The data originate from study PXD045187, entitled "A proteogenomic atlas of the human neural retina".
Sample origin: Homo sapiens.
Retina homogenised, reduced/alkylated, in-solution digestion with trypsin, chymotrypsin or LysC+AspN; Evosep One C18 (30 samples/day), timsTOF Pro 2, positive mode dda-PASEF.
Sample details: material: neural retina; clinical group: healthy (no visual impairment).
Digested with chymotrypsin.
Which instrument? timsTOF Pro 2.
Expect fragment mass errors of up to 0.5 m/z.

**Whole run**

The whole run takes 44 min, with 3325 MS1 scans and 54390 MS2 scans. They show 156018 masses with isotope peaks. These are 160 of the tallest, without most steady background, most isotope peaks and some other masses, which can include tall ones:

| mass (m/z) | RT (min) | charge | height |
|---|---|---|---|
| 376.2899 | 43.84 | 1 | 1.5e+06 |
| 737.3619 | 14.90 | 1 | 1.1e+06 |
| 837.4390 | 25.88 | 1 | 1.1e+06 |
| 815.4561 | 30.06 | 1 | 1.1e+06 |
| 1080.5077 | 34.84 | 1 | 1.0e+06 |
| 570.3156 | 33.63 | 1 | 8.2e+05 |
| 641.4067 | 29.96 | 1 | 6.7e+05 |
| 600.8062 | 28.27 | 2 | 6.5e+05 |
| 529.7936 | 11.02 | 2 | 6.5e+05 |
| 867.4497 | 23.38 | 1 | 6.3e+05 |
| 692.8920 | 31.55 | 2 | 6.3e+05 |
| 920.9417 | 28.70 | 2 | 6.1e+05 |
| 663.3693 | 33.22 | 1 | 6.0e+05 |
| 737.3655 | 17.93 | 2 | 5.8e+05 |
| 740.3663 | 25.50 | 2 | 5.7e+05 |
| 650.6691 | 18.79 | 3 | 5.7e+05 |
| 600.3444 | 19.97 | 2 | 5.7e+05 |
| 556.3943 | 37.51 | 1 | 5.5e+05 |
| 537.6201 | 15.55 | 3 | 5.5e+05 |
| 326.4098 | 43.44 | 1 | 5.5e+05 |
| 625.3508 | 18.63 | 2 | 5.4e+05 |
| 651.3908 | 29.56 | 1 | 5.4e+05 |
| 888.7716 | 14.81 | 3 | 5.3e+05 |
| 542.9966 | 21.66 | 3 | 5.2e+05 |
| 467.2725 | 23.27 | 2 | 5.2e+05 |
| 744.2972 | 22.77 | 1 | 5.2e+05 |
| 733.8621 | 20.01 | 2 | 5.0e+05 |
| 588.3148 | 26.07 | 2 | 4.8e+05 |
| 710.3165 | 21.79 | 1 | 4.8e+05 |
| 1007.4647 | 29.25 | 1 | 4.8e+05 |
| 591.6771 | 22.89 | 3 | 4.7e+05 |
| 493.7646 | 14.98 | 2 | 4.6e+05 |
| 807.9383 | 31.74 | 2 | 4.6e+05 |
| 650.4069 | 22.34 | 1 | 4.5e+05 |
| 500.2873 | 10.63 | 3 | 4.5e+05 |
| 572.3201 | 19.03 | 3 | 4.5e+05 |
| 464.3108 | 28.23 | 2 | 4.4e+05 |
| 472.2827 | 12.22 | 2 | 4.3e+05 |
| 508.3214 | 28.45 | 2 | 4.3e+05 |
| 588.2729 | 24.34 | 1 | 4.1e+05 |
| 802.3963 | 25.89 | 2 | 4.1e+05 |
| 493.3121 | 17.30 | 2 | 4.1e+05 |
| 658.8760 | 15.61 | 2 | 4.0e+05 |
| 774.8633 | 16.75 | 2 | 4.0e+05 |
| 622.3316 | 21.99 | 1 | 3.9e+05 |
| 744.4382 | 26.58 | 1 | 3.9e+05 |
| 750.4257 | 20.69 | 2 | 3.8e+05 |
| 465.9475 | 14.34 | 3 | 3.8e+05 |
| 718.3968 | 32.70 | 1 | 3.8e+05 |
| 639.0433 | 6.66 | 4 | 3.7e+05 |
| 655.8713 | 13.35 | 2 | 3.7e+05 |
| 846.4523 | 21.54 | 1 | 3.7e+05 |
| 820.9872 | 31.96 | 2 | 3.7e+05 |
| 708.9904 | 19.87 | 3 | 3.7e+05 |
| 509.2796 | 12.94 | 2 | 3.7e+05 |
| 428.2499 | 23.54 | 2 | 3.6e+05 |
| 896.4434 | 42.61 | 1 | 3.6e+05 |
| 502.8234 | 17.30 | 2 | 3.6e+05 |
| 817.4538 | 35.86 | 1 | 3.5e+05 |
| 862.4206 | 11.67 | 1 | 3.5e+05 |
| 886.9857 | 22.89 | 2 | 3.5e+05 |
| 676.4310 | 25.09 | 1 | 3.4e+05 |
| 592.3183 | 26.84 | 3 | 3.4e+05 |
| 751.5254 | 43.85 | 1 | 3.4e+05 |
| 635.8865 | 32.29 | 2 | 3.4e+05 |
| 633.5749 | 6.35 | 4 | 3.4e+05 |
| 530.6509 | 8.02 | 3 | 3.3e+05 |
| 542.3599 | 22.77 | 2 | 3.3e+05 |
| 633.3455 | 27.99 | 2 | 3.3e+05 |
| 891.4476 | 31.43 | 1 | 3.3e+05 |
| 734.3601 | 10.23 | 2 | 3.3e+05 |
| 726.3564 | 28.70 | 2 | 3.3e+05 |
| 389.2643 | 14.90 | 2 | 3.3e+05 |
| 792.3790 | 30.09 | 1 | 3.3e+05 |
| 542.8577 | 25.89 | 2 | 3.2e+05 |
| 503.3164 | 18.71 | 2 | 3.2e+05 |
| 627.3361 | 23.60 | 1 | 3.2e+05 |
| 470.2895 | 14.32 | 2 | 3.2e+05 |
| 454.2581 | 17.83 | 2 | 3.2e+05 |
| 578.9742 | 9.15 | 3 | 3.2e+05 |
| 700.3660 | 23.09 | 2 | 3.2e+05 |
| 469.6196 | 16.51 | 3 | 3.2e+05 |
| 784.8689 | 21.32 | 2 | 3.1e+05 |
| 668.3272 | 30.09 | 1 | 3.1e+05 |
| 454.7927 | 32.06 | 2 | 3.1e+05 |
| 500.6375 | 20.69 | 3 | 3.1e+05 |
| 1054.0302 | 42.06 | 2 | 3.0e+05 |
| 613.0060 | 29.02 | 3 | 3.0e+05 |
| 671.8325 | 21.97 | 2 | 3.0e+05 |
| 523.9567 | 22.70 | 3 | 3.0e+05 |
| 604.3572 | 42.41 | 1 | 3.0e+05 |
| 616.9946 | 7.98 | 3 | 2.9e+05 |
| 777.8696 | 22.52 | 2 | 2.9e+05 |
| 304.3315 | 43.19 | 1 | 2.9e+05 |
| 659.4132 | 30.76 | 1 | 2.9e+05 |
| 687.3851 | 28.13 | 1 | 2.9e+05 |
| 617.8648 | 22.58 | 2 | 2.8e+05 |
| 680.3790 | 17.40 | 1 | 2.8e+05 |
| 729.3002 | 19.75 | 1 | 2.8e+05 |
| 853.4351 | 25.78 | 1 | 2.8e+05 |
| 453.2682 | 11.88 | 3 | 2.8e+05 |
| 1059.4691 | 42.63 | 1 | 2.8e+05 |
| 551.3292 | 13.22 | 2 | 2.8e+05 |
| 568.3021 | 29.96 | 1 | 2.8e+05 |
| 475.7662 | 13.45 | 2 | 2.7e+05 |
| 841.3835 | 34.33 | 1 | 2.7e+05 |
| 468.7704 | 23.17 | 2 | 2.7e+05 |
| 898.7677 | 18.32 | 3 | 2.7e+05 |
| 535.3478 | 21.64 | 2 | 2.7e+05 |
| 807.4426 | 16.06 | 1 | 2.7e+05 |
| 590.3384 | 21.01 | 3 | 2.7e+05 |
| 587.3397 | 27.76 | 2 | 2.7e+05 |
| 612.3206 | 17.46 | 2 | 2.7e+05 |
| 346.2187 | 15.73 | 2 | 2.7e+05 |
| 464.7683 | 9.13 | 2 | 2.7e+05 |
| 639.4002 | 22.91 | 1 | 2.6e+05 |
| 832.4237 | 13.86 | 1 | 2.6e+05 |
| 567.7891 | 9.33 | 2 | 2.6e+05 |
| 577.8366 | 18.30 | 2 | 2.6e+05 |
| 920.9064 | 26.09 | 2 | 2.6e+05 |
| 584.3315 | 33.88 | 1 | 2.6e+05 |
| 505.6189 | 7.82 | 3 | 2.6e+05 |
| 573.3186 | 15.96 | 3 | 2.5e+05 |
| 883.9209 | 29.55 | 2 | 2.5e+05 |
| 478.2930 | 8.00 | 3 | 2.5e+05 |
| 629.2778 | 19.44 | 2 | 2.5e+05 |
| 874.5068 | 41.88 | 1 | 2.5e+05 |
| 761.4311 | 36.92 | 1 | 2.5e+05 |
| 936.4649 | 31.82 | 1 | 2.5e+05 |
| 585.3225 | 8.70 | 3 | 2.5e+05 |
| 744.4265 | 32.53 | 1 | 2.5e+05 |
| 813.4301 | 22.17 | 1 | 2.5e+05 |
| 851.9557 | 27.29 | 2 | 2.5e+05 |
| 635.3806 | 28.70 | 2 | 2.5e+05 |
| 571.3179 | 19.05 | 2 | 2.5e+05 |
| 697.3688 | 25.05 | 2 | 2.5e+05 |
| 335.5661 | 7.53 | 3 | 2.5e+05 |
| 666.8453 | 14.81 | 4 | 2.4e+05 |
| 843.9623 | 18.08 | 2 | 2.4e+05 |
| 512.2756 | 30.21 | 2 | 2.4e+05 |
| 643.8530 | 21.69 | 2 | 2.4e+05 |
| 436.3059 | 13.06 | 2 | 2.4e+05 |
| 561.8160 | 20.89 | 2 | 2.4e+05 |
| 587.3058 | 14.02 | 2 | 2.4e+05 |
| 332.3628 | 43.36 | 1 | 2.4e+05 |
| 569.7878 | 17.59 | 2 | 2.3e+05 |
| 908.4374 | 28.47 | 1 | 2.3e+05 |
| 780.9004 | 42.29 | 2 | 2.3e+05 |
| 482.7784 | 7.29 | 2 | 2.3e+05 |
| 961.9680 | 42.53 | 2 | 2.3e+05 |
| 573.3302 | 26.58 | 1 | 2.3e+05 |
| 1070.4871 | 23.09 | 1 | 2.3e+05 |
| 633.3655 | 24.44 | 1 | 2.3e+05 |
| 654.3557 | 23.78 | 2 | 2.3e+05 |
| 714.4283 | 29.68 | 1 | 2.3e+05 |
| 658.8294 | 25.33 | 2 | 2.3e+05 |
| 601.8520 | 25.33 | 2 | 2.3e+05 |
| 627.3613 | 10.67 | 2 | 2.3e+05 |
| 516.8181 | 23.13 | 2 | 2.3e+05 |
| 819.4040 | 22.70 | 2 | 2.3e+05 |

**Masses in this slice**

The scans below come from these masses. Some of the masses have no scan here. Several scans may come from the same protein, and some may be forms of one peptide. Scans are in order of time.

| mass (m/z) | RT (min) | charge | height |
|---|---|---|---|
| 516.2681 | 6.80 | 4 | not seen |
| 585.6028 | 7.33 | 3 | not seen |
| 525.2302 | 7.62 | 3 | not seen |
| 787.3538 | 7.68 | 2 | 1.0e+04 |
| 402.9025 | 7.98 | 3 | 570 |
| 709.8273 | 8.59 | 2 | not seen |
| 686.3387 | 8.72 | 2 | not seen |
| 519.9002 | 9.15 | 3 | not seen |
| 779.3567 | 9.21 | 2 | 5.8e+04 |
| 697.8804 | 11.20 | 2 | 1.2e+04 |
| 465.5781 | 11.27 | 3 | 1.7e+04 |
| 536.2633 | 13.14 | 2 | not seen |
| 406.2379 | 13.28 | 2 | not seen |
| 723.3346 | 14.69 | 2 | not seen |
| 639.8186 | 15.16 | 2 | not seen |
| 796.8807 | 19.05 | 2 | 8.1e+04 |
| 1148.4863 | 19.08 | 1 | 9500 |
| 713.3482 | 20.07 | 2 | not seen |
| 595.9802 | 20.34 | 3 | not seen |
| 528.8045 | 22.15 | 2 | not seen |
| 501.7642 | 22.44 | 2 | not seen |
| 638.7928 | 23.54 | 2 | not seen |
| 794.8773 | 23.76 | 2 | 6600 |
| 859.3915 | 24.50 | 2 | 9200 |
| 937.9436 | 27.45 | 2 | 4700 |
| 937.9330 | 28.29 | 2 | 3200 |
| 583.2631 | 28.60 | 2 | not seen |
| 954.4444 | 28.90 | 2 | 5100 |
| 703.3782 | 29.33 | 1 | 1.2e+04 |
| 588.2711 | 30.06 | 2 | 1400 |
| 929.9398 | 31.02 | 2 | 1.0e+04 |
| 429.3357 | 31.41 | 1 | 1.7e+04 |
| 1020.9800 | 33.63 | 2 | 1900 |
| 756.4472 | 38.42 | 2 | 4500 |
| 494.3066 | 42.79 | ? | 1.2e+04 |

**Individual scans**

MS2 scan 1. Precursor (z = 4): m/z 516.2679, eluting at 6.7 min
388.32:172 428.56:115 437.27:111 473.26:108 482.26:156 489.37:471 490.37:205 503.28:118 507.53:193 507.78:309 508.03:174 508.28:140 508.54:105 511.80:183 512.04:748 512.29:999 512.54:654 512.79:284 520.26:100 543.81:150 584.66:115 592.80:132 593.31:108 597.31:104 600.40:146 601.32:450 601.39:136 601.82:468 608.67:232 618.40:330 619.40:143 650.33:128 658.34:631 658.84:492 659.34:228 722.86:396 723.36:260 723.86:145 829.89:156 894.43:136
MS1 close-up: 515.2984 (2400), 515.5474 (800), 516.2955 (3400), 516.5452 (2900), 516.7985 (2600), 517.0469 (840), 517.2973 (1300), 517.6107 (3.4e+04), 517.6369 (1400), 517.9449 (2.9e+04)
Match: no confident match

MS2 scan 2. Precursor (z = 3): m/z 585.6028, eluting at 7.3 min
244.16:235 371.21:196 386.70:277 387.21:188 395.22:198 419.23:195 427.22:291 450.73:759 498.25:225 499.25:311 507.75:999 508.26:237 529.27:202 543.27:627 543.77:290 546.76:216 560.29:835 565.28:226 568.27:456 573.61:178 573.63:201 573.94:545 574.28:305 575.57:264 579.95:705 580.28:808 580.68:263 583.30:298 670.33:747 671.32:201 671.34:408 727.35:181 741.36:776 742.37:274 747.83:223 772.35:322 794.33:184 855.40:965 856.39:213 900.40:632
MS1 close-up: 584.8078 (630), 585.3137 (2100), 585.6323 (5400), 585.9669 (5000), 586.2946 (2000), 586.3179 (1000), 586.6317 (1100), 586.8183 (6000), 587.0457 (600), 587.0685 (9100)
Match: TGDKASPDQNASTHTPQ
Posterior probability: 0.90
From: Clathrin interactor 1 (CLINT1, Q14677)
Fragment ions: 244.16: y2, 583.30: y5, 670.33: y6, 741.36: y7, 371.21: y7++, 855.40: y8, 560.29: b6, 772.35: b8, 386.70: b8++, 900.40: b9, 450.73: b9++, 507.75: b10++, 543.27: b11++, 565.28: y5-H2O, 419.23: y8-H2O++, 579.95: p-H2O+++, 671.32: y6 M+1, 742.37: y7 M+1, 856.39: y8 M+1

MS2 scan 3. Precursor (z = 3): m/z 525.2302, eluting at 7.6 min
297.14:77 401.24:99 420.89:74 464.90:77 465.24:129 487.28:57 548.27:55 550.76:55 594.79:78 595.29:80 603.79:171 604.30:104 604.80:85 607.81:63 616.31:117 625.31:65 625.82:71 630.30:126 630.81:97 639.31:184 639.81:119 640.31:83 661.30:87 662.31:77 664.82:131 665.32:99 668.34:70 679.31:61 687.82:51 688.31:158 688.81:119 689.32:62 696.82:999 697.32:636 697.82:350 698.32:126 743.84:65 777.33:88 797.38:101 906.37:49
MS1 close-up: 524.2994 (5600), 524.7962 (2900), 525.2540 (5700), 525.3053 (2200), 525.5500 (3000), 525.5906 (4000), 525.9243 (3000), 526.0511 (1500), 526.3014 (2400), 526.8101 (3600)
Match: SGKQM(+15.99)NDEKTAADY
Posterior probability: 0.99
From: Ubiquitin-like protein NEDD8 (NEDD8, Q15843)
Fragment ions: 297.14: y2, 668.34: y6, 797.38: y7, 743.84: y13++, 401.24: b4, 548.27: b5, 777.33: b7, 906.37: b8, 603.79: b11++, 639.31: b12++, 696.82: b13++, 465.24: b13+++, 594.79: b11-H2O++, 630.30: b12-H2O++, 687.82: b13-H2O++

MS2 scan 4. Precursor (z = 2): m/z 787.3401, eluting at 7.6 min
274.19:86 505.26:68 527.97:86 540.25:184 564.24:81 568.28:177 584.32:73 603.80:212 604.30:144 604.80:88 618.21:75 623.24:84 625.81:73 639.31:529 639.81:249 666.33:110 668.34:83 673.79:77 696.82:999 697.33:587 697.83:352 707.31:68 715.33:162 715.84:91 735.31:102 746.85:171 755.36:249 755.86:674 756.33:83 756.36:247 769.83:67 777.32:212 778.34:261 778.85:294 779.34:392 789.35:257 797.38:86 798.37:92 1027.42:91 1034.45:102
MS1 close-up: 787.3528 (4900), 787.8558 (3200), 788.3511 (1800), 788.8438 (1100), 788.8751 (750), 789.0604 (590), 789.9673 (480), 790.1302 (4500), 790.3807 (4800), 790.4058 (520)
The same neutral mass as scan 3, in a different charge state and at about the same time. Shared peaks include that scan's b7, b11++, b12++, b13++, y6 and y7.
Match: SGKQM(+15.99)NDEKTAADY
Posterior probability: 0.99
From: Ubiquitin-like protein NEDD8 (NEDD8, Q15843)
Fragment ions: 540.25: y5, 668.34: y6, 797.38: y7, 715.33: y12++, 777.32: b7, 1034.45: b9, 568.28: b10++, 603.80: b11++, 639.31: b12++, 696.82: b13++, 778.34: p-H2O++

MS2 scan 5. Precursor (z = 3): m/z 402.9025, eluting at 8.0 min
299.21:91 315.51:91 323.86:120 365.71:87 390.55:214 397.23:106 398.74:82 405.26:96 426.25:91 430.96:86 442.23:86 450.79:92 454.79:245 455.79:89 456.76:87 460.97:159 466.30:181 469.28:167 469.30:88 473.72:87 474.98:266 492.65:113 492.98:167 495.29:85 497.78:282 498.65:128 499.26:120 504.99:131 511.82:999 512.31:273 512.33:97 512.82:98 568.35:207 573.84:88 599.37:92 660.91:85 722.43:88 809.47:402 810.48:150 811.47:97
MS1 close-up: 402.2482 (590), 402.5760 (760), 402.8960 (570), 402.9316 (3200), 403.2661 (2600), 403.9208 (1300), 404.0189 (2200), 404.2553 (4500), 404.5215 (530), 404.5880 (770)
Match: AINVSQKRKY
Posterior probability: 0.99
From: U4/U6.U5 small nuclear ribonucleoprotein 27 kDa protein (SNRNP27, Q8WVK2)
Fragment ions: 466.30: y3, 722.43: y5, 809.47: y6, 405.26: y6++, 454.79: y7++, 511.82: y8++, 568.35: y9++, 299.21: b3, 810.48: y6 M+1

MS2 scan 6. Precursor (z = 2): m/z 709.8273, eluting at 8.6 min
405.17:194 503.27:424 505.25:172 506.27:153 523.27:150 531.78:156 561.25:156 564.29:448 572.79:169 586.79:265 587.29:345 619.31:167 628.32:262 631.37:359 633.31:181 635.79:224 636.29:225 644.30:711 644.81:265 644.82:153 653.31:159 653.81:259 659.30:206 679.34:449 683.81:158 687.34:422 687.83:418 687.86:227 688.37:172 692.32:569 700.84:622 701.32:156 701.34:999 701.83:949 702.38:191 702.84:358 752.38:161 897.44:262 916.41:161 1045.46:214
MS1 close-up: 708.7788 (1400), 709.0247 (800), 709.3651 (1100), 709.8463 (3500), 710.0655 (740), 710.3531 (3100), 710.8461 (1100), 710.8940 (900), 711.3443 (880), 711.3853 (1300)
Match: YQETHEKQQDL
Posterior probability: 0.99
From: Microtubule-associated protein 1B (MAP1B, P46821)
Fragment ions: 503.27: y4, 631.37: y5, 897.44: y7, 564.29: y9++, 628.32: y10++, 659.30: b5, 916.41: b7, 644.30: b10++, 505.25: b4-NH3, 700.84: p-H2O++

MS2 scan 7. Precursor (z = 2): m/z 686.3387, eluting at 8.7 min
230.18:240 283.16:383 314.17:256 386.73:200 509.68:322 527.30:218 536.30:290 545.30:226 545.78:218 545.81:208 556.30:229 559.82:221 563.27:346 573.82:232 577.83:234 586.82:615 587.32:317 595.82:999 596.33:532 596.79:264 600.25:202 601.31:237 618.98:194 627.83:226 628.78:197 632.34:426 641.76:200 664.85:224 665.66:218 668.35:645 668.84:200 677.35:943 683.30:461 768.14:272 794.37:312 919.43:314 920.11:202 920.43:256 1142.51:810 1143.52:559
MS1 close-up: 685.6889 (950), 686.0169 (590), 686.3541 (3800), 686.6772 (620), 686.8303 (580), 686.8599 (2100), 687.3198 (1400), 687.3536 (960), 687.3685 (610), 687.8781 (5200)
Match: TKTTRTPDTSTY
Posterior probability: 0.80
Alternative assignments: other [0.20]
From: Microtubule-associated protein 1B (MAP1B, P46821), if the peptide is right
Fragment ions: 283.16: y2, 683.30: y6, 1142.51: y10, 230.18: b2, 545.30: b10++, 595.82: b11++, 314.17: b3-NH3, 677.35: p-H2O++, 1143.52: y10 M+1

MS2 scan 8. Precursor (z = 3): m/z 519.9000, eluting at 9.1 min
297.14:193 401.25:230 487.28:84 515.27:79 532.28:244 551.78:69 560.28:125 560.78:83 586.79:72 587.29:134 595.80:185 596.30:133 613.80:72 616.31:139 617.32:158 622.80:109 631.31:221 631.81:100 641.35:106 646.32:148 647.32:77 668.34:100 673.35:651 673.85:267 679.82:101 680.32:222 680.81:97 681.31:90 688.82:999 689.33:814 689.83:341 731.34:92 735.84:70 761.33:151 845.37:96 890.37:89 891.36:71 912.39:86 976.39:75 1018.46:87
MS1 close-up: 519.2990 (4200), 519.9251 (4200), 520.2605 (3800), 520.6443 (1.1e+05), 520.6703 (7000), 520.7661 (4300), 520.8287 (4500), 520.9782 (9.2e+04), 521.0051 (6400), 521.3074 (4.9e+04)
Relative to scan 4, the neutral mass is about 15.99 Da lighter. Recurring here: scan 4's y6. Moved by the same mass, divided by the ion's charge: scan 4's b7 to 761.33, b9 to 1018.46, b10++ to 560.28, b11++ to 595.80, b12++ to 631.31.
Match: SGKQMNDEKTAADY
Posterior probability: 0.99
From: Ubiquitin-like protein NEDD8 (NEDD8, Q15843)
Fragment ions: 297.14: y2, 668.34: y6, 912.39: y8, 735.84: y13++, 401.25: b4, 532.28: b5, 646.32: b6, 761.33: b7, 890.37: b8, 1018.46: b9, 560.28: b10++, 595.80: b11++, 631.31: b12++, 688.82: b13++, 515.27: b5-NH3, 586.79: b11-H2O++, 679.82: b13-H2O++, 647.32: b6 M+1

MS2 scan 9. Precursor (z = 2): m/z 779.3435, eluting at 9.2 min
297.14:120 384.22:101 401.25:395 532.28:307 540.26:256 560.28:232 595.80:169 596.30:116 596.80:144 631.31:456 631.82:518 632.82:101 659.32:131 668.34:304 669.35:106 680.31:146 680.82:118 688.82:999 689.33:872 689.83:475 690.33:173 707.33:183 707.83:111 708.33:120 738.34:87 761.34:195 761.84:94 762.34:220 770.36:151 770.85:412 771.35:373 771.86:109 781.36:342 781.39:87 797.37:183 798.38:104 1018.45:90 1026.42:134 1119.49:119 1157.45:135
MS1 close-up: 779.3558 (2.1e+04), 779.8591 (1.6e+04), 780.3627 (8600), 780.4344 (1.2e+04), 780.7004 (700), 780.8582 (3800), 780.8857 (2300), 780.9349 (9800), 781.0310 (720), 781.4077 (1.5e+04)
Same neutral mass as scan 8, in a different charge state and at about the same time. Shared peaks include scan 8's b7, b9, b10++, b11++, b12++, b13++, y2 and y6.
Match: SGKQMNDEKTAADY
Posterior probability: 0.99
From: Ubiquitin-like protein NEDD8 (NEDD8, Q15843)
Fragment ions: 297.14: y2, 540.26: y5, 668.34: y6, 797.37: y7, 1026.42: y9, 1157.45: y10, 707.33: y12++, 401.25: b4, 532.28: b5, 761.34: b7, 1018.45: b9, 1119.49: b10, 560.28: b10++, 595.80: b11++, 631.31: b12++, 688.82: b13++, 384.22: b4-NH3, 770.36: p-H2O++, 669.35: y6 M+1, 798.38: y7 M+1

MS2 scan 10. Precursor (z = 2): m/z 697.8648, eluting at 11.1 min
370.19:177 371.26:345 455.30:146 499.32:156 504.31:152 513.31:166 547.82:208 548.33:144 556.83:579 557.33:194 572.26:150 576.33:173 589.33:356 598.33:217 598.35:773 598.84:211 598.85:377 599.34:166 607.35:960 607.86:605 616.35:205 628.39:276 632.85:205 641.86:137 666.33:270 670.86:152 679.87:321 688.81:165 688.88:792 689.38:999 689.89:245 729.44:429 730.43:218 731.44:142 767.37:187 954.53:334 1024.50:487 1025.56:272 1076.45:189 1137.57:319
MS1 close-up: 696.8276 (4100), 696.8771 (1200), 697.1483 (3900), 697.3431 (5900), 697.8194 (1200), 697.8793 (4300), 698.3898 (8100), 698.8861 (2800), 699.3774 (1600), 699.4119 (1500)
Match: EKITRTPQASTY
Posterior probability: 0.99
From: Microtubule-associated protein 1B (MAP1B, P46821)
Fragment ions: 370.19: y3, 666.33: y6, 767.37: y7, 1024.50: y9, 1137.57: y10, 371.26: b3, 628.39: b5, 729.44: b6, 954.53: b8, 556.83: b10++, 607.35: b11++, 455.30: b4-NH3, 688.88: p-H2O++, 730.43: b6 M+1

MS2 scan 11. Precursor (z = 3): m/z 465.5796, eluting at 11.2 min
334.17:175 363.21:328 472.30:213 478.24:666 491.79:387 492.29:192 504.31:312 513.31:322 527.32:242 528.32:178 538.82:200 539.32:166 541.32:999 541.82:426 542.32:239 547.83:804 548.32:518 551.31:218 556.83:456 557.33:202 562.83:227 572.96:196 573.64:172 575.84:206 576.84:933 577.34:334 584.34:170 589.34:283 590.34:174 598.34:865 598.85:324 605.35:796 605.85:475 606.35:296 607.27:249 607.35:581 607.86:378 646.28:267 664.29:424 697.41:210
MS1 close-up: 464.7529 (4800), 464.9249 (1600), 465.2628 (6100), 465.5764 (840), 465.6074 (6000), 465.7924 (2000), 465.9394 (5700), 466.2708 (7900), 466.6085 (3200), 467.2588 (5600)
Match: EKITRTPQASTY
Posterior probability: 0.85
Alternative assignments: other [0.15]
From: Microtubule-associated protein 1B (MAP1B, P46821)
Fragment ions: 472.30: b4, 478.24: b8++, 556.83: b10++, 607.35: b11++, 551.31: y5-H2O

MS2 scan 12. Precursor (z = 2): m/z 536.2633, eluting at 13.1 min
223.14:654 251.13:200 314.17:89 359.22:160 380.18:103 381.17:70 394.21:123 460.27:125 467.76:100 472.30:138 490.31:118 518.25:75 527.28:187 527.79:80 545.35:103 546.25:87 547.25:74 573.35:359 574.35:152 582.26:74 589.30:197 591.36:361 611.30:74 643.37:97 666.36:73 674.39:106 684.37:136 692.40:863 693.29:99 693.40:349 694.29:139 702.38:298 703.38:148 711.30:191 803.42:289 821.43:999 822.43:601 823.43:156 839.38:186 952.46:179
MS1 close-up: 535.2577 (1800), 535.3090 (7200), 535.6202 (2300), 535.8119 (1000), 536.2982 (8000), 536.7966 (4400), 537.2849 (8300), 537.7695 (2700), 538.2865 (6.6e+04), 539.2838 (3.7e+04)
Match: SYETTEKIT
Posterior probability: 0.99
From: Microtubule-associated protein 1B (MAP1B, P46821)
Fragment ions: 490.31: y4, 591.36: y5, 692.40: y6, 821.43: y7, 251.13: b2, 380.18: b3, 582.26: b5, 711.30: b6, 839.38: b7, 952.46: b8, 472.30: y4-H2O, 674.39: y6-H2O, 803.42: y7-H2O, 223.14: a2, 527.28: p-H2O++, 822.43: y7 M+1

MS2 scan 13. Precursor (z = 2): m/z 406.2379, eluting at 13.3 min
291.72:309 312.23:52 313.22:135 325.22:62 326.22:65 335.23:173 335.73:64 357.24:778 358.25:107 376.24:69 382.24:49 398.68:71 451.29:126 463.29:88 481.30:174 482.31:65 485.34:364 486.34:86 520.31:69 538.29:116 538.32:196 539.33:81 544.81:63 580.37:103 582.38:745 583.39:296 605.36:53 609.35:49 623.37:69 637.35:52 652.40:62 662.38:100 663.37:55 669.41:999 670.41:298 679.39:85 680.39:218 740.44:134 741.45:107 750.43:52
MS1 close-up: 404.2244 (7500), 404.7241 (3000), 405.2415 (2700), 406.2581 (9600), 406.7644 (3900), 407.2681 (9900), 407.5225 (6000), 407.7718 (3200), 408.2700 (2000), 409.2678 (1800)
Match: AASPKPAGL
Posterior probability: 0.99
From: Microtubule-associated protein 1B (MAP1B, P46821)
Fragment ions: 357.24: y4, 485.34: y5, 582.38: y6, 291.72: y6++, 669.41: y7, 335.23: y7++, 740.44: y8, 623.37: b7, 680.39: b8, 605.36: b7-H2O, 662.38: b8-H2O, 358.25: y4 M+1, 486.34: y5 M+1, 583.39: y6 M+1, 670.41: y7 M+1

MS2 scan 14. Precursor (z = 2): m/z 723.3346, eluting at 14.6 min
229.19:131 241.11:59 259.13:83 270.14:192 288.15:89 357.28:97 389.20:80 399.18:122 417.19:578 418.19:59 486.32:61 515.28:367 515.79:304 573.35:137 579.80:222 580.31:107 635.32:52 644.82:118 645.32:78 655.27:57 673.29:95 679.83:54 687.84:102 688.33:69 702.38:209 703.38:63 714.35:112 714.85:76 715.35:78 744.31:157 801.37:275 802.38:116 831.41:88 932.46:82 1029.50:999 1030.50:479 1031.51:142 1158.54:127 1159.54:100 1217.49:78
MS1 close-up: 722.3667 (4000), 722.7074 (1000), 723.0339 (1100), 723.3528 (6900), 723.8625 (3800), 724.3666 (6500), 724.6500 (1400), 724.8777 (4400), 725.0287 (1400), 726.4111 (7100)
Match: ASEEPTEESEKPL
Posterior probability: 0.99
From: Microtubule-associated protein 1B (MAP1B, P46821)
Fragment ions: 229.19: y2, 357.28: y3, 486.32: y4, 573.35: y5, 702.38: y6, 831.41: y7, 932.46: y8, 1029.50: y9, 515.28: y9++, 1158.54: y10, 579.80: y10++, 687.84: y12++, 288.15: b3, 417.19: b4, 744.31: b7, 1217.49: b11, 635.32: y11-H2O++, 270.14: b3-H2O, 399.18: b4-H2O, 389.20: a4, 714.35: p-H2O++, 418.19: b4 M+1, 703.38: y6 M+1, 1030.50: y9 M+1, 1159.54: y10 M+1

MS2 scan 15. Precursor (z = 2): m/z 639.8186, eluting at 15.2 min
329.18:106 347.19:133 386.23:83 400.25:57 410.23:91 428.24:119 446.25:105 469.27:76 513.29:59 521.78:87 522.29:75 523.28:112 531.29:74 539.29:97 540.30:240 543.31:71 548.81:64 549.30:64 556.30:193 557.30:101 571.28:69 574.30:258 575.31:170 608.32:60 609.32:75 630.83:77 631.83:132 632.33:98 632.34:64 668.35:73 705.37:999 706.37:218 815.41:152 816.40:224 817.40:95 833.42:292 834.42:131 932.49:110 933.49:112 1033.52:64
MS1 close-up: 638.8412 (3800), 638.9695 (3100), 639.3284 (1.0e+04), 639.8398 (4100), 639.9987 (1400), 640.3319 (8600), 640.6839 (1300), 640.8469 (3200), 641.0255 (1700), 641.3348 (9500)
Match: TSGTVQPKQDAF
Posterior probability: 0.99
From: Clathrin interactor 1 (CLINT1, Q14677)
Fragment ions: 608.32: y5, 705.37: y6, 833.42: y7, 932.49: y8, 1033.52: y9, 347.19: b4, 446.25: b5, 574.30: b6, 400.25: b8++, 521.78: b10++, 815.41: y7-H2O, 816.40: y7-NH3, 329.18: b4-H2O, 428.24: b5-H2O, 556.30: b6-H2O, 630.83: p-H2O++, 706.37: y6 M+1, 817.40: y7-NH3 M+1, 834.42: y7 M+1

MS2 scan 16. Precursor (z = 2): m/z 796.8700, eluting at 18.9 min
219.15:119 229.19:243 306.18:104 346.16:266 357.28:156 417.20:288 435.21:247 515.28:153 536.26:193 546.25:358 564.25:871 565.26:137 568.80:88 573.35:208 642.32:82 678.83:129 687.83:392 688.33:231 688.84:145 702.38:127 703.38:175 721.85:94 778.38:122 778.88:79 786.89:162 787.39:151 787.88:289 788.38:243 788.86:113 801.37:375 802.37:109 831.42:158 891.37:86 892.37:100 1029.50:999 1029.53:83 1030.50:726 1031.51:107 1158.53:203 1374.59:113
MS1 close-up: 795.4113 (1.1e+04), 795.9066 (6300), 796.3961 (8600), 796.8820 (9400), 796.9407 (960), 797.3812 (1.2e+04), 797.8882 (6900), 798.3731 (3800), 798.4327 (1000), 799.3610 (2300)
Compared with scan 14, the neutral mass is about 147.07 Da heavier. The peaks in common include that scan's y3, y5, y6, y7, y9, y9++, y10 and y12++. Moved by the same mass: scan 14's b3 to 435.21 (b4 here), b4 to 564.25 (b5 here), b7 to 891.37 (b8 here).
Match: FASEEPTEESEKPL
Posterior probability: 0.99
From: Microtubule-associated protein 1B (MAP1B, P46821)
Fragment ions: 229.19: y2, 357.28: y3, 573.35: y5, 702.38: y6, 831.42: y7, 1029.50: y9, 515.28: y9++, 1158.53: y10, 1374.59: y12, 687.83: y12++, 219.15: b2, 306.18: b3, 435.21: b4, 564.25: b5, 891.37: b8, 678.83: y12-H2O++, 417.20: b4-H2O, 546.25: b5-H2O, 536.26: a5, 787.88: p-H2O++, 565.26: b5 M+1

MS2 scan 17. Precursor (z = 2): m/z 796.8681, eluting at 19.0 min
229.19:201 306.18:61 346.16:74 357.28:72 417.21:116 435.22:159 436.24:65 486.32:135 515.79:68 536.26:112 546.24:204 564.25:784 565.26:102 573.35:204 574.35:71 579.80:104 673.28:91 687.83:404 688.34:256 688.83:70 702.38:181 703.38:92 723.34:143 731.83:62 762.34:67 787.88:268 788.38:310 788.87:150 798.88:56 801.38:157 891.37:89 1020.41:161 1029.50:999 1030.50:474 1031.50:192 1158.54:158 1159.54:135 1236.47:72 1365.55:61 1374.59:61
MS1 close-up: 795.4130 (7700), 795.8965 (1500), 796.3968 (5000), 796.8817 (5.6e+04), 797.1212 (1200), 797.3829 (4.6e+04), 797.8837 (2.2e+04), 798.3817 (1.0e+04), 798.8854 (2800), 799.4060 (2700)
Same precursor as scan 16 and at about the same time. Shared peaks include scan 16's y2, y3, y5, y6, y9, y10, y12 and y12++.
Match: FASEEPTEESEKPL
Posterior probability: 0.99
From: Microtubule-associated protein 1B (MAP1B, P46821)
Fragment ions: 229.19: y2, 357.28: y3, 486.32: y4, 573.35: y5, 702.38: y6, 1029.50: y9, 1158.54: y10, 579.80: y10++, 1374.59: y12, 687.83: y12++, 723.34: y13++, 306.18: b3, 435.22: b4, 564.25: b5, 762.34: b7, 891.37: b8, 1020.41: b9, 1236.47: b11, 417.21: b4-H2O, 546.24: b5-H2O, 536.26: a5, 787.88: p-H2O++, 436.24: b4 M+1, 565.26: b5 M+1, 574.35: y5 M+1, 703.38: y6 M+1, 1030.50: y9 M+1, 1159.54: y10 M+1

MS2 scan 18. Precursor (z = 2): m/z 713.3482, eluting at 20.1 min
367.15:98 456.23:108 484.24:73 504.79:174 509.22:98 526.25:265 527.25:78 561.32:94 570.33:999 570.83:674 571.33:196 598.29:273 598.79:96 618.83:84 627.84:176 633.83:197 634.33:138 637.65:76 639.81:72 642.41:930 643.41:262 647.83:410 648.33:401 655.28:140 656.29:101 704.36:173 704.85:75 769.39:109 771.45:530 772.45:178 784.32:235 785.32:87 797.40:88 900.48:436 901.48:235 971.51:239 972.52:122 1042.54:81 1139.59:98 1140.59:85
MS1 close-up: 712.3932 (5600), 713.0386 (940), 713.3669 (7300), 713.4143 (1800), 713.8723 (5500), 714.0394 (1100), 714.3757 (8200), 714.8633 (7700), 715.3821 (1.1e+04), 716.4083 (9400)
Match: GNDPAAEEPSRAVL
Posterior probability: 0.99
From: Microtubule-associated protein 1B (MAP1B, P46821)
Fragment ions: 642.41: y6, 771.45: y7, 900.48: y8, 971.51: y9, 1042.54: y10, 1139.59: y11, 570.33: y11++, 627.84: y12++, 526.25: b6, 655.28: b7, 784.32: b8, 598.29: b12++, 647.83: b13++, 367.15: b4-NH3, 509.22: b6-NH3, 704.36: p-H2O++, 643.41: y6 M+1, 772.45: y7 M+1, 785.32: b8 M+1, 901.48: y8 M+1, 972.52: y9 M+1, 1140.59: y11 M+1

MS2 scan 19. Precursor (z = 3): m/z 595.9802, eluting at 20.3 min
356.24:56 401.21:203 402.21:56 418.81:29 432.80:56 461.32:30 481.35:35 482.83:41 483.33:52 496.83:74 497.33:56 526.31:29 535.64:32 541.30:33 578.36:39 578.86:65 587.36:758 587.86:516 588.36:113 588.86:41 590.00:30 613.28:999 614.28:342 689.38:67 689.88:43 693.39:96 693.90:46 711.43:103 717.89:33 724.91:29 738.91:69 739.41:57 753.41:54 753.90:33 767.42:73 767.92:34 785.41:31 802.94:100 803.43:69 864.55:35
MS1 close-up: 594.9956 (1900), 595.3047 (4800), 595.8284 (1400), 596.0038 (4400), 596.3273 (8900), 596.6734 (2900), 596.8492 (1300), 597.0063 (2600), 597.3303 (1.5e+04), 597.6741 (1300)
Match: REDPDPRKVNLGVGAY
Posterior probability: 0.99
From: Aspartate aminotransferase, cytoplasmic (GOT1, P17174)
Fragment ions: 587.36: y11++, 401.21: b3, 613.28: b5, 689.38: b12++, 738.91: b13++, 767.42: b14++, 802.94: b15++, 693.39: y7 or y13++, 402.21: b3 M+1, 614.28: b5 M+1

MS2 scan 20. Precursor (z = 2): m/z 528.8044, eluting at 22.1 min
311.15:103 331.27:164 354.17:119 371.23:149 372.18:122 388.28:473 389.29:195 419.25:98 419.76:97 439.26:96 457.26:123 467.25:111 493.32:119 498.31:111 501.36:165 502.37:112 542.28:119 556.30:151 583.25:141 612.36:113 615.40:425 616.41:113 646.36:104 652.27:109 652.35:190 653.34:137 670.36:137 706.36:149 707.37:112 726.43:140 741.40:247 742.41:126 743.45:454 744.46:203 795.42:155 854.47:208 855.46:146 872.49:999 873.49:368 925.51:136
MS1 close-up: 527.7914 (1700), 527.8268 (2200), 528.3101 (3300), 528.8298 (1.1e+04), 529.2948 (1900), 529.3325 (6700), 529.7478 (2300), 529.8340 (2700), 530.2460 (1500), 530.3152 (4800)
Match: AIEQNLGKAL
Posterior probability: 0.99
From: Microtubule-associated protein 1B (MAP1B, P46821)
Fragment ions: 331.27: y3, 388.28: y4, 501.36: y5, 615.40: y6, 743.45: y7, 872.49: y8, 493.32: y9++, 556.30: b5, 726.43: b7, 854.47: b8, 925.51: b9, 371.23: y4-NH3, 652.35: b6-NH3, 616.41: y6 M+1, 744.46: y7 M+1, 873.49: y8 M+1

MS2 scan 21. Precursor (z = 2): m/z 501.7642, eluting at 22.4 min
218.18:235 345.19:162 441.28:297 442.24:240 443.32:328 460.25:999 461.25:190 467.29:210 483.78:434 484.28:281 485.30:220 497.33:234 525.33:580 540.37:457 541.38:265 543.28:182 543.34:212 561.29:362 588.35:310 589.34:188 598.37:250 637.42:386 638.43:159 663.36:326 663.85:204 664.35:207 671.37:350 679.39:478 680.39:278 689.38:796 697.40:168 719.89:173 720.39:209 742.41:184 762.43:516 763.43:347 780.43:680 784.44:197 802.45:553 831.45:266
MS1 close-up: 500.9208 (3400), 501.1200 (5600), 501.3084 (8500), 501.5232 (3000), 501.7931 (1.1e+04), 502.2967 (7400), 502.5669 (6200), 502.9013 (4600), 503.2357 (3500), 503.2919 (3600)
Match: EALKTPGTW
Posterior probability: 0.99
From: Aspartate aminotransferase, cytoplasmic (GOT1, P17174)
Fragment ions: 460.25: y4, 561.29: y5, 689.38: y6, 802.45: y7, 543.34: b5, 697.40: b7, 784.44: y7-H2O, 525.33: b5-H2O, 679.39: b7-H2O, 780.43: b8-H2O, 345.19: y3-H2O or y6++, 461.25: y4 M+1

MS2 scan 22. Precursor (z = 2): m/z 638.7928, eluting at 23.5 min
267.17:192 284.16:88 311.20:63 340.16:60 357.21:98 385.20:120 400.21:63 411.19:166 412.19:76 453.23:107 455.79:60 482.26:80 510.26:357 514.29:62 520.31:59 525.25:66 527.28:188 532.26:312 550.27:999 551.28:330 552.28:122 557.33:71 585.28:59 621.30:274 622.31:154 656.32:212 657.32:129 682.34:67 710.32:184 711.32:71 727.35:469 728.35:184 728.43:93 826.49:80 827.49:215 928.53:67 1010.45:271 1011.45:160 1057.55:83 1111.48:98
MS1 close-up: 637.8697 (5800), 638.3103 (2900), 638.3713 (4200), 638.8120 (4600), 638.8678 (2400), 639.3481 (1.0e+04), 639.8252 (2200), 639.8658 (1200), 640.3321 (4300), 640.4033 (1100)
Match: GGAAGNVEAPGETF
Posterior probability: 0.90
From: DNA-directed RNA polymerase II subunit GRINL1A, isoforms 4/5 (POLR2M, Q6EEV4)
Fragment ions: 267.17: y2, 453.23: y4, 550.27: y5, 621.30: y6, 527.28: b7, 656.32: b8, 727.35: b9, 1010.45: b12, 1111.48: b13, 532.26: y5-H2O, 411.19: b6-NH3, 510.26: b7-NH3, 710.32: b9-NH3, 400.21: a6, 551.28: y5 M+1, 711.32: b9-NH3 M+1, 728.35: b9 M+1, 1011.45: b12 M+1

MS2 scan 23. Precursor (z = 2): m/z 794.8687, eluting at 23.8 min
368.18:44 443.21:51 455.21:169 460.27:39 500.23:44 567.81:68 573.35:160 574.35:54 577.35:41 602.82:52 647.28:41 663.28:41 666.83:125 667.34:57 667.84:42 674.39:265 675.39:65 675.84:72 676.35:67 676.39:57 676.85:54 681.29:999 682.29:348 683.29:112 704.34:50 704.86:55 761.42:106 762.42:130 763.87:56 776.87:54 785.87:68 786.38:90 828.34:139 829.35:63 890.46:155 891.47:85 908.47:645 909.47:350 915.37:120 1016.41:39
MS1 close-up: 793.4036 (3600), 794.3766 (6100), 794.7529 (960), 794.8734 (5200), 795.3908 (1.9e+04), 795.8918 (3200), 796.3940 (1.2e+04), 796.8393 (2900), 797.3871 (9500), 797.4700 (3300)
Match: TTEKITSFPESEGY
Posterior probability: 0.99
From: Microtubule-associated protein 1B (MAP1B, P46821)
Fragment ions: 368.18: y3, 455.21: y4, 681.29: y6, 828.34: y7, 915.37: y8, 1016.41: y9, 460.27: b4, 573.35: b5, 674.39: b6, 761.42: b7, 908.47: b8, 663.28: y6-H2O, 443.21: b4-NH3, 890.46: b8-H2O, 785.87: p-H2O++, 574.35: b5 M+1, 675.39: b6 M+1, 682.29: y6 M+1, 829.35: y7 M+1, 909.47: b8 M+1

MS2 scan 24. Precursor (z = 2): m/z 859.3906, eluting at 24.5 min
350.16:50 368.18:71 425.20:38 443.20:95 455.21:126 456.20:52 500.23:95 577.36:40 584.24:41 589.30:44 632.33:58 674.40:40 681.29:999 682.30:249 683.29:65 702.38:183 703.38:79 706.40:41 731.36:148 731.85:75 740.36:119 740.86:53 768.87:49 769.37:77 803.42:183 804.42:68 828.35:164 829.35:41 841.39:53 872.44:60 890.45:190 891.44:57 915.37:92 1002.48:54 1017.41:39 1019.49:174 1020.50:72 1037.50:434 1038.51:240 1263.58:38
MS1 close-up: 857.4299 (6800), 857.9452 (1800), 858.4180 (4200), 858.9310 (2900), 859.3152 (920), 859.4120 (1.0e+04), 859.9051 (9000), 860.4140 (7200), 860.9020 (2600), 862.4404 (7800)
Compared with scan 23, the neutral mass is about 129.04 Da heavier. The peaks in common include scan 23's y3, y4, y6, y7 and y8. Moved by the same mass: scan 23's b4 to 589.30 (b5 here), b5 to 702.38 (b6 here), b6 to 803.42 (b7 here), b7 to 890.45 (b8 here), b8 to 1037.50 (b9 here).
Match: ETTEKITSFPESEGY
Posterior probability: 0.99
From: Microtubule-associated protein 1B (MAP1B, P46821)
Fragment ions: 368.18: y3, 455.21: y4, 584.24: y5, 681.29: y6, 828.35: y7, 915.37: y8, 589.30: b5, 702.38: b6, 803.42: b7, 890.45: b8, 1037.50: b9, 1263.58: b11, 632.33: b11++, 740.36: b13++, 768.87: b14++, 350.16: y3-H2O, 443.20: b4-H2O, 872.44: b8-H2O, 1019.49: b9-H2O, 731.36: b13-H2O++, 674.40: a6, 456.20: y4 M+1, 682.30: y6 M+1, 703.38: b6 M+1, 804.42: b7 M+1, 829.35: y7 M+1, 891.44: b8 M+1, 1038.51: b9 M+1

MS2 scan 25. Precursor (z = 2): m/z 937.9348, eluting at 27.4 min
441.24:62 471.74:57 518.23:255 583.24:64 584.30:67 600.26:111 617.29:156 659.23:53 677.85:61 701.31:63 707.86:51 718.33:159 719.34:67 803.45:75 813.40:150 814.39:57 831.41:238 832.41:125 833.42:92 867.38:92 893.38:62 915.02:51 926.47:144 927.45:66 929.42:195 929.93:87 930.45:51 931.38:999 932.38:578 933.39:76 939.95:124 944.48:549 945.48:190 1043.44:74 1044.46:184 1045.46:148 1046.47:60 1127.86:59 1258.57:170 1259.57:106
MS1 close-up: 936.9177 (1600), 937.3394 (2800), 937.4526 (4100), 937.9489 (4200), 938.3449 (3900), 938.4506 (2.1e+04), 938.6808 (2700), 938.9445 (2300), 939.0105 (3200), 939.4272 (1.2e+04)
Match: GSNMQVTLIPTHDSEVM(+15.99)
Posterior probability: 0.90
From: Microtubule-associated protein 1B (MAP1B, P46821)
Fragment ions: 931.38: y8, 1044.46: y9, 1258.57: y11, 518.23: b5, 617.29: b6, 718.33: b7, 831.41: b8, 944.48: b9, 600.26: b6-NH3, 701.31: b7-NH3, 813.40: b8-H2O, 926.47: b9-H2O, 803.45: a8, 719.34: b7 M+1, 832.41: b8 M+1, 932.38: y8 M+1, 945.48: b9 M+1, 1045.46: y9 M+1, 1259.57: y11 M+1

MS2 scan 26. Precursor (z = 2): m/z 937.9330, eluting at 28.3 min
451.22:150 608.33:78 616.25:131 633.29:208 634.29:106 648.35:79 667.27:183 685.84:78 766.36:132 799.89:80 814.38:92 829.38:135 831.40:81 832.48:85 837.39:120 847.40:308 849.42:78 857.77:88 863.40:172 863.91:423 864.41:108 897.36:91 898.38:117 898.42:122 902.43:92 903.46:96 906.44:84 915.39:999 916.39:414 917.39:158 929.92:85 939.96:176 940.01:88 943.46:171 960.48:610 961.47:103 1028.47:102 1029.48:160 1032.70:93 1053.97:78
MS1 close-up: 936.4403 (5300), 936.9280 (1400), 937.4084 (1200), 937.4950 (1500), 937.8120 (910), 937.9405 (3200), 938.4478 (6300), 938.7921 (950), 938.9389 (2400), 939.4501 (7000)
Match: GSNM(+15.99)QVTLIPTHDSEVM
Posterior probability: 0.90
From: Microtubule-associated protein 1B (MAP1B, P46821)
Fragment ions: 915.39: y8, 1028.47: y9, 633.29: b6, 847.40: b8, 960.48: b9, 648.35: b12++, 897.36: y8-H2O, 799.89: y14-H2O++, 616.25: b6-NH3, 829.38: b8-H2O, 943.46: b9-NH3, 634.29: b6 M+1, 916.39: y8 M+1, 961.47: b9 M+1

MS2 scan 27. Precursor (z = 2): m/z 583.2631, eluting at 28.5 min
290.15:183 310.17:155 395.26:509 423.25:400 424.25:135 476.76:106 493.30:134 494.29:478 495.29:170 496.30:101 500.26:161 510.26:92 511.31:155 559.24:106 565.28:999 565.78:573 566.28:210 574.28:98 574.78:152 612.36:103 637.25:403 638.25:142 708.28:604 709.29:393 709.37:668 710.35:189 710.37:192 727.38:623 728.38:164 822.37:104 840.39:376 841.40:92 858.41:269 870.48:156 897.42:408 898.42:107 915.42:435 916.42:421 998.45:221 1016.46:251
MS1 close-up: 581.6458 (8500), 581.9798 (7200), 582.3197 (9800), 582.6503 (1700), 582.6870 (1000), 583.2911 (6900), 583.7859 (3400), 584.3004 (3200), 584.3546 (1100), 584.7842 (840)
Match: QPTLATDMGTM
Posterior probability: 0.90
From: ATP synthase F(1) complex subunit beta, mitochondrial (ATP5F1B, P06576)
Fragment ions: 511.31: b5, 612.36: b6, 727.38: b7, 858.41: b8, 915.42: b9, 1016.46: b10, 290.15: y3-H2O, 310.17: b3-NH3, 423.25: b4-NH3, 493.30: b5-H2O, 709.37: b7-H2O, 840.39: b8-H2O, 897.42: b9-H2O, 998.45: b10-H2O, 574.28: p-H2O++, 424.25: b4-NH3 M+1, 728.38: b7 M+1

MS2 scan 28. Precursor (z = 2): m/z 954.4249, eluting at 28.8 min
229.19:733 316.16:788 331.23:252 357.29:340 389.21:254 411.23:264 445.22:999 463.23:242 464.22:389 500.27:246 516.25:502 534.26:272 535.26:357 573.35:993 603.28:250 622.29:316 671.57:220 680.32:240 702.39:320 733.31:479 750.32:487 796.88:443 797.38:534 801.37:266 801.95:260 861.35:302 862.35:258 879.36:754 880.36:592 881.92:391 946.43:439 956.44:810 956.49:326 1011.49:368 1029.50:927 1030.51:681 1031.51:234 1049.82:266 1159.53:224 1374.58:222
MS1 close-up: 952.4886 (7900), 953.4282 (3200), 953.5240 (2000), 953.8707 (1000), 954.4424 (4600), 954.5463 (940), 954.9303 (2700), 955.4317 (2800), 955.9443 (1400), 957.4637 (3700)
Against scan 16, this peptide measures about 315.11 Da heavier. Shared peaks include that scan's y2, y3, y5, y6, y9 and y12. Moved by the same mass: that scan's b2 to 534.26 (b4 here), b4 to 750.32 (b6 here), b5 to 879.36 (b7 here).
Match: EWFASEEPTEESEKPL
Posterior probability: 0.99
From: Microtubule-associated protein 1B (MAP1B, P46821)
Fragment ions: 229.19: y2, 357.29: y3, 573.35: y5, 702.39: y6, 1029.50: y9, 1374.58: y12, 796.88: y14++, 316.16: b2, 463.23: b3, 534.26: b4, 750.32: b6, 879.36: b7, 445.22: b3-H2O, 516.25: b4-H2O, 603.28: b5-H2O, 861.35: b7-H2O, 1030.51: y9 M+1

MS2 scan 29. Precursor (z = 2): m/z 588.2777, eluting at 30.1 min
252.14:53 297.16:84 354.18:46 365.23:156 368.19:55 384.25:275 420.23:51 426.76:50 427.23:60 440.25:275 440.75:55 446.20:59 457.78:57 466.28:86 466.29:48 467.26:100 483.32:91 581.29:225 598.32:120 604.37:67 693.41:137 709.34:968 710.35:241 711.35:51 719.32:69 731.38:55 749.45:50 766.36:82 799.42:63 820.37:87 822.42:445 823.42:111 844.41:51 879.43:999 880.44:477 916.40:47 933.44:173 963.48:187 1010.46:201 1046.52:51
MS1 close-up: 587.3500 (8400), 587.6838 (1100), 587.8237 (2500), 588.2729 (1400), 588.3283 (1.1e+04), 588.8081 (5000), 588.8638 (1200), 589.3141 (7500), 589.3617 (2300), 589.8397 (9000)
Match: NHITDQIGMF
Posterior probability: 0.99
From: Aspartate aminotransferase, cytoplasmic (GOT1, P17174)
Fragment ions: 297.16: y2, 354.18: y3, 467.26: y4, 710.35: y6, 252.14: b2, 365.23: b3, 466.28: b4, 581.29: b5, 709.34: b6, 822.42: b7, 879.43: b8, 440.25: b8++, 1010.46: b9, 693.41: y6-NH3, 711.35: y6 M+1, 823.42: b7 M+1, 880.44: b8 M+1

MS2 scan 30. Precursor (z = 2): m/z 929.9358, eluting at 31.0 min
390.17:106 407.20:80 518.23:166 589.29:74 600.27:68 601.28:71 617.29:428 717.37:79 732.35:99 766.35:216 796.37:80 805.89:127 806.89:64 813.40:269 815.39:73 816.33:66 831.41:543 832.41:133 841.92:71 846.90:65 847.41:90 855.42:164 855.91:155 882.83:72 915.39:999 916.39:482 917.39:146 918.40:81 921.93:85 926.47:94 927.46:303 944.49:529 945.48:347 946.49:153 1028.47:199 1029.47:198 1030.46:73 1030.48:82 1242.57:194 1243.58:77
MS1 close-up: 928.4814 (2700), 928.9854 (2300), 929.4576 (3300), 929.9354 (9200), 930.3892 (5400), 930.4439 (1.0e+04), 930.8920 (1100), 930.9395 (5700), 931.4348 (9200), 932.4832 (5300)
Against scan 26, the neutral mass is about 15.99 Da lighter. Recurring here: that scan's y8 and y9. Shifted by that mass: that scan's b6 to 617.29, b8 to 831.41, b9 to 944.49.
Match: GSNMQVTLIPTHDSEVM
Posterior probability: 0.99
From: Microtubule-associated protein 1B (MAP1B, P46821)
Fragment ions: 717.37: y6, 915.39: y8, 1028.47: y9, 1242.57: y11, 390.17: b4, 518.23: b5, 617.29: b6, 831.41: b8, 944.49: b9, 805.89: b15++, 855.42: b16++, 600.27: b6-NH3, 813.40: b8-H2O, 926.47: b9-H2O, 927.46: b9-NH3, 589.29: a6, 832.41: b8 M+1, 916.39: y8 M+1, 945.48: b9 M+1, 1243.58: y11 M+1

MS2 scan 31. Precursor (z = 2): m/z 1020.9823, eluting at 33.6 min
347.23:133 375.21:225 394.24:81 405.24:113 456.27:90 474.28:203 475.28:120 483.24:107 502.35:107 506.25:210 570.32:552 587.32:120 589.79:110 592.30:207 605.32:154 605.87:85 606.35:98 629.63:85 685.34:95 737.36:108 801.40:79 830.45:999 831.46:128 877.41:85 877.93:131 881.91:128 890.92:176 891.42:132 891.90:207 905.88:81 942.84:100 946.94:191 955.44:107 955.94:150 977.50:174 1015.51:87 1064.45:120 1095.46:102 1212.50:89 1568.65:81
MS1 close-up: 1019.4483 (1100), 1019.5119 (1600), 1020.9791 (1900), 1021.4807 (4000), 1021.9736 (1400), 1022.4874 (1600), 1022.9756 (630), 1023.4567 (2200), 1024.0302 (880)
Match: SSTVVMQDESFPAC(+57.02)KIEL
Posterior probability: 0.99
From: Microtubule-associated protein 1B (MAP1B, P46821)
Fragment ions: 502.35: y4, 830.45: y7, 375.21: b4, 474.28: b5, 605.32: b6, 1064.45: b10, 890.92: b16++, 955.44: b17++, 456.27: b5-H2O, 587.32: b6-H2O, 347.23: a4

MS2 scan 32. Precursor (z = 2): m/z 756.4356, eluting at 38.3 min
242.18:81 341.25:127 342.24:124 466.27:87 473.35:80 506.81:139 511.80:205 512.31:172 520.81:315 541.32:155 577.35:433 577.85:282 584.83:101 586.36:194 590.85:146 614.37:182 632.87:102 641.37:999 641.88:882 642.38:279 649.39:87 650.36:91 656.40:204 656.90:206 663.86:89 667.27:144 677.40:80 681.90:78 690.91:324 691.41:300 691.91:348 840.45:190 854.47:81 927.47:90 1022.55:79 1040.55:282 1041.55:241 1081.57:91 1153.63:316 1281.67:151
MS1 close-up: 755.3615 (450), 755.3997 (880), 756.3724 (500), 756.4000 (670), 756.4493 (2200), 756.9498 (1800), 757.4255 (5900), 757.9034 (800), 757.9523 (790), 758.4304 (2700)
Match: TVVGKEPESILQVL
Posterior probability: 0.99
From: Aspartate aminotransferase, cytoplasmic (GOT1, P17174)
Fragment ions: 656.40: y12++, 614.37: b6, 840.45: b8, 927.47: b9, 1040.55: b10, 520.81: b10++, 1153.63: b11, 577.35: b11++, 1281.67: b12, 641.37: b12++, 690.91: b13++, 341.25: y3-H2O, 1022.55: b10-H2O, 681.90: b13-H2O++, 586.36: a6

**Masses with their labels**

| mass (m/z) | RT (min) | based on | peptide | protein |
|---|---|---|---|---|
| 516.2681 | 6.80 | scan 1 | unknown | - |
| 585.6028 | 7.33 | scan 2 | TGDKASPDQNASTHTPQ | CLINT1 |
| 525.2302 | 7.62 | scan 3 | SGKQM(+15.99)NDEKTAADY | NEDD8 |
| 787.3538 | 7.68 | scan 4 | SGKQM(+15.99)NDEKTAADY | NEDD8 |
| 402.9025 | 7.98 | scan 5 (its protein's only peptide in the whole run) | AINVSQKRKY | SNRNP27 (rests on one peptide) |
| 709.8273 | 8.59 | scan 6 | YQETHEKQQDL | MAP1B |
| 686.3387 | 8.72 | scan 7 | TKTTRTPDTSTY (uncertain) | MAP1B, if the peptide is right |
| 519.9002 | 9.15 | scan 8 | SGKQMNDEKTAADY | NEDD8 |
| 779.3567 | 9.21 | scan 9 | SGKQMNDEKTAADY | NEDD8 |
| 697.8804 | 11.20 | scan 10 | EKITRTPQASTY | MAP1B |
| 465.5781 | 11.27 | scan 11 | EKITRTPQASTY | MAP1B |
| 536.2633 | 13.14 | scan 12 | SYETTEKIT | MAP1B |
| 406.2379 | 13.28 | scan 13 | AASPKPAGL | MAP1B |
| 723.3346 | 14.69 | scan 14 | ASEEPTEESEKPL | MAP1B |
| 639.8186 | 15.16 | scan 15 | TSGTVQPKQDAF | CLINT1 |
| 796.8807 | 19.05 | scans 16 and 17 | FASEEPTEESEKPL | MAP1B |
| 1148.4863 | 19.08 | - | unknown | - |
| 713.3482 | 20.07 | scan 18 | GNDPAAEEPSRAVL | MAP1B |
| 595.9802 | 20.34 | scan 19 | REDPDPRKVNLGVGAY | GOT1 |
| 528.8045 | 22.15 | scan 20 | AIEQNLGKAL | MAP1B |
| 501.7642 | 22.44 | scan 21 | EALKTPGTW | GOT1 |
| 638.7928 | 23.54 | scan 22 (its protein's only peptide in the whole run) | GGAAGNVEAPGETF | POLR2M (rests on one peptide) |
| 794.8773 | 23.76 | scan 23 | TTEKITSFPESEGY | MAP1B |
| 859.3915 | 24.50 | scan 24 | ETTEKITSFPESEGY | MAP1B |
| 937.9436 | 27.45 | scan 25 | GSNMQVTLIPTHDSEVM(+15.99) | MAP1B |
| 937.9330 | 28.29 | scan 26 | GSNM(+15.99)QVTLIPTHDSEVM | MAP1B |
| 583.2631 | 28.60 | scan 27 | QPTLATDMGTM | ATP5F1B |
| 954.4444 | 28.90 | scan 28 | EWFASEEPTEESEKPL | MAP1B |
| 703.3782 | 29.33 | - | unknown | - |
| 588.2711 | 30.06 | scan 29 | NHITDQIGMF | GOT1 |
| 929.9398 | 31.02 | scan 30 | GSNMQVTLIPTHDSEVM | MAP1B |
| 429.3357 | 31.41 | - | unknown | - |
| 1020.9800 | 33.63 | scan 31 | SSTVVMQDESFPAC(+57.02)KIEL | MAP1B |
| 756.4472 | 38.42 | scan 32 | TVVGKEPESILQVL | GOT1 |
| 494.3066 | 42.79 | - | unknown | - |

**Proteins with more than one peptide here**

- Scans 2 and 15: 2 peptides of Clathrin interactor 1 (CLINT1, Q14677). These scans cover residues 294-310 and 606-617 of its 625 residues.
- Scans 6, 10, 11, 12, 13, 14, 16, 17, 18, 20, 23, 24, 25, 26, 28, 30 and 31: 13 peptides of Microtubule-associated protein 1B (MAP1B, P46821). These scans cover residues 2007-2023, 2046-2057, 2108-2123, 2226-2235, 2269-2277, 2389-2402, 2413-2429, 2433-2443 and 2451-2468 of its 2468 residues. Scan 7 may belong here too.
- Scans 19, 21, 29 and 32: 4 peptides of Aspartate aminotransferase, cytoplasmic (GOT1, P17174). These scans cover residues 26-41, 272-285 and 343-361 of its 413 residues.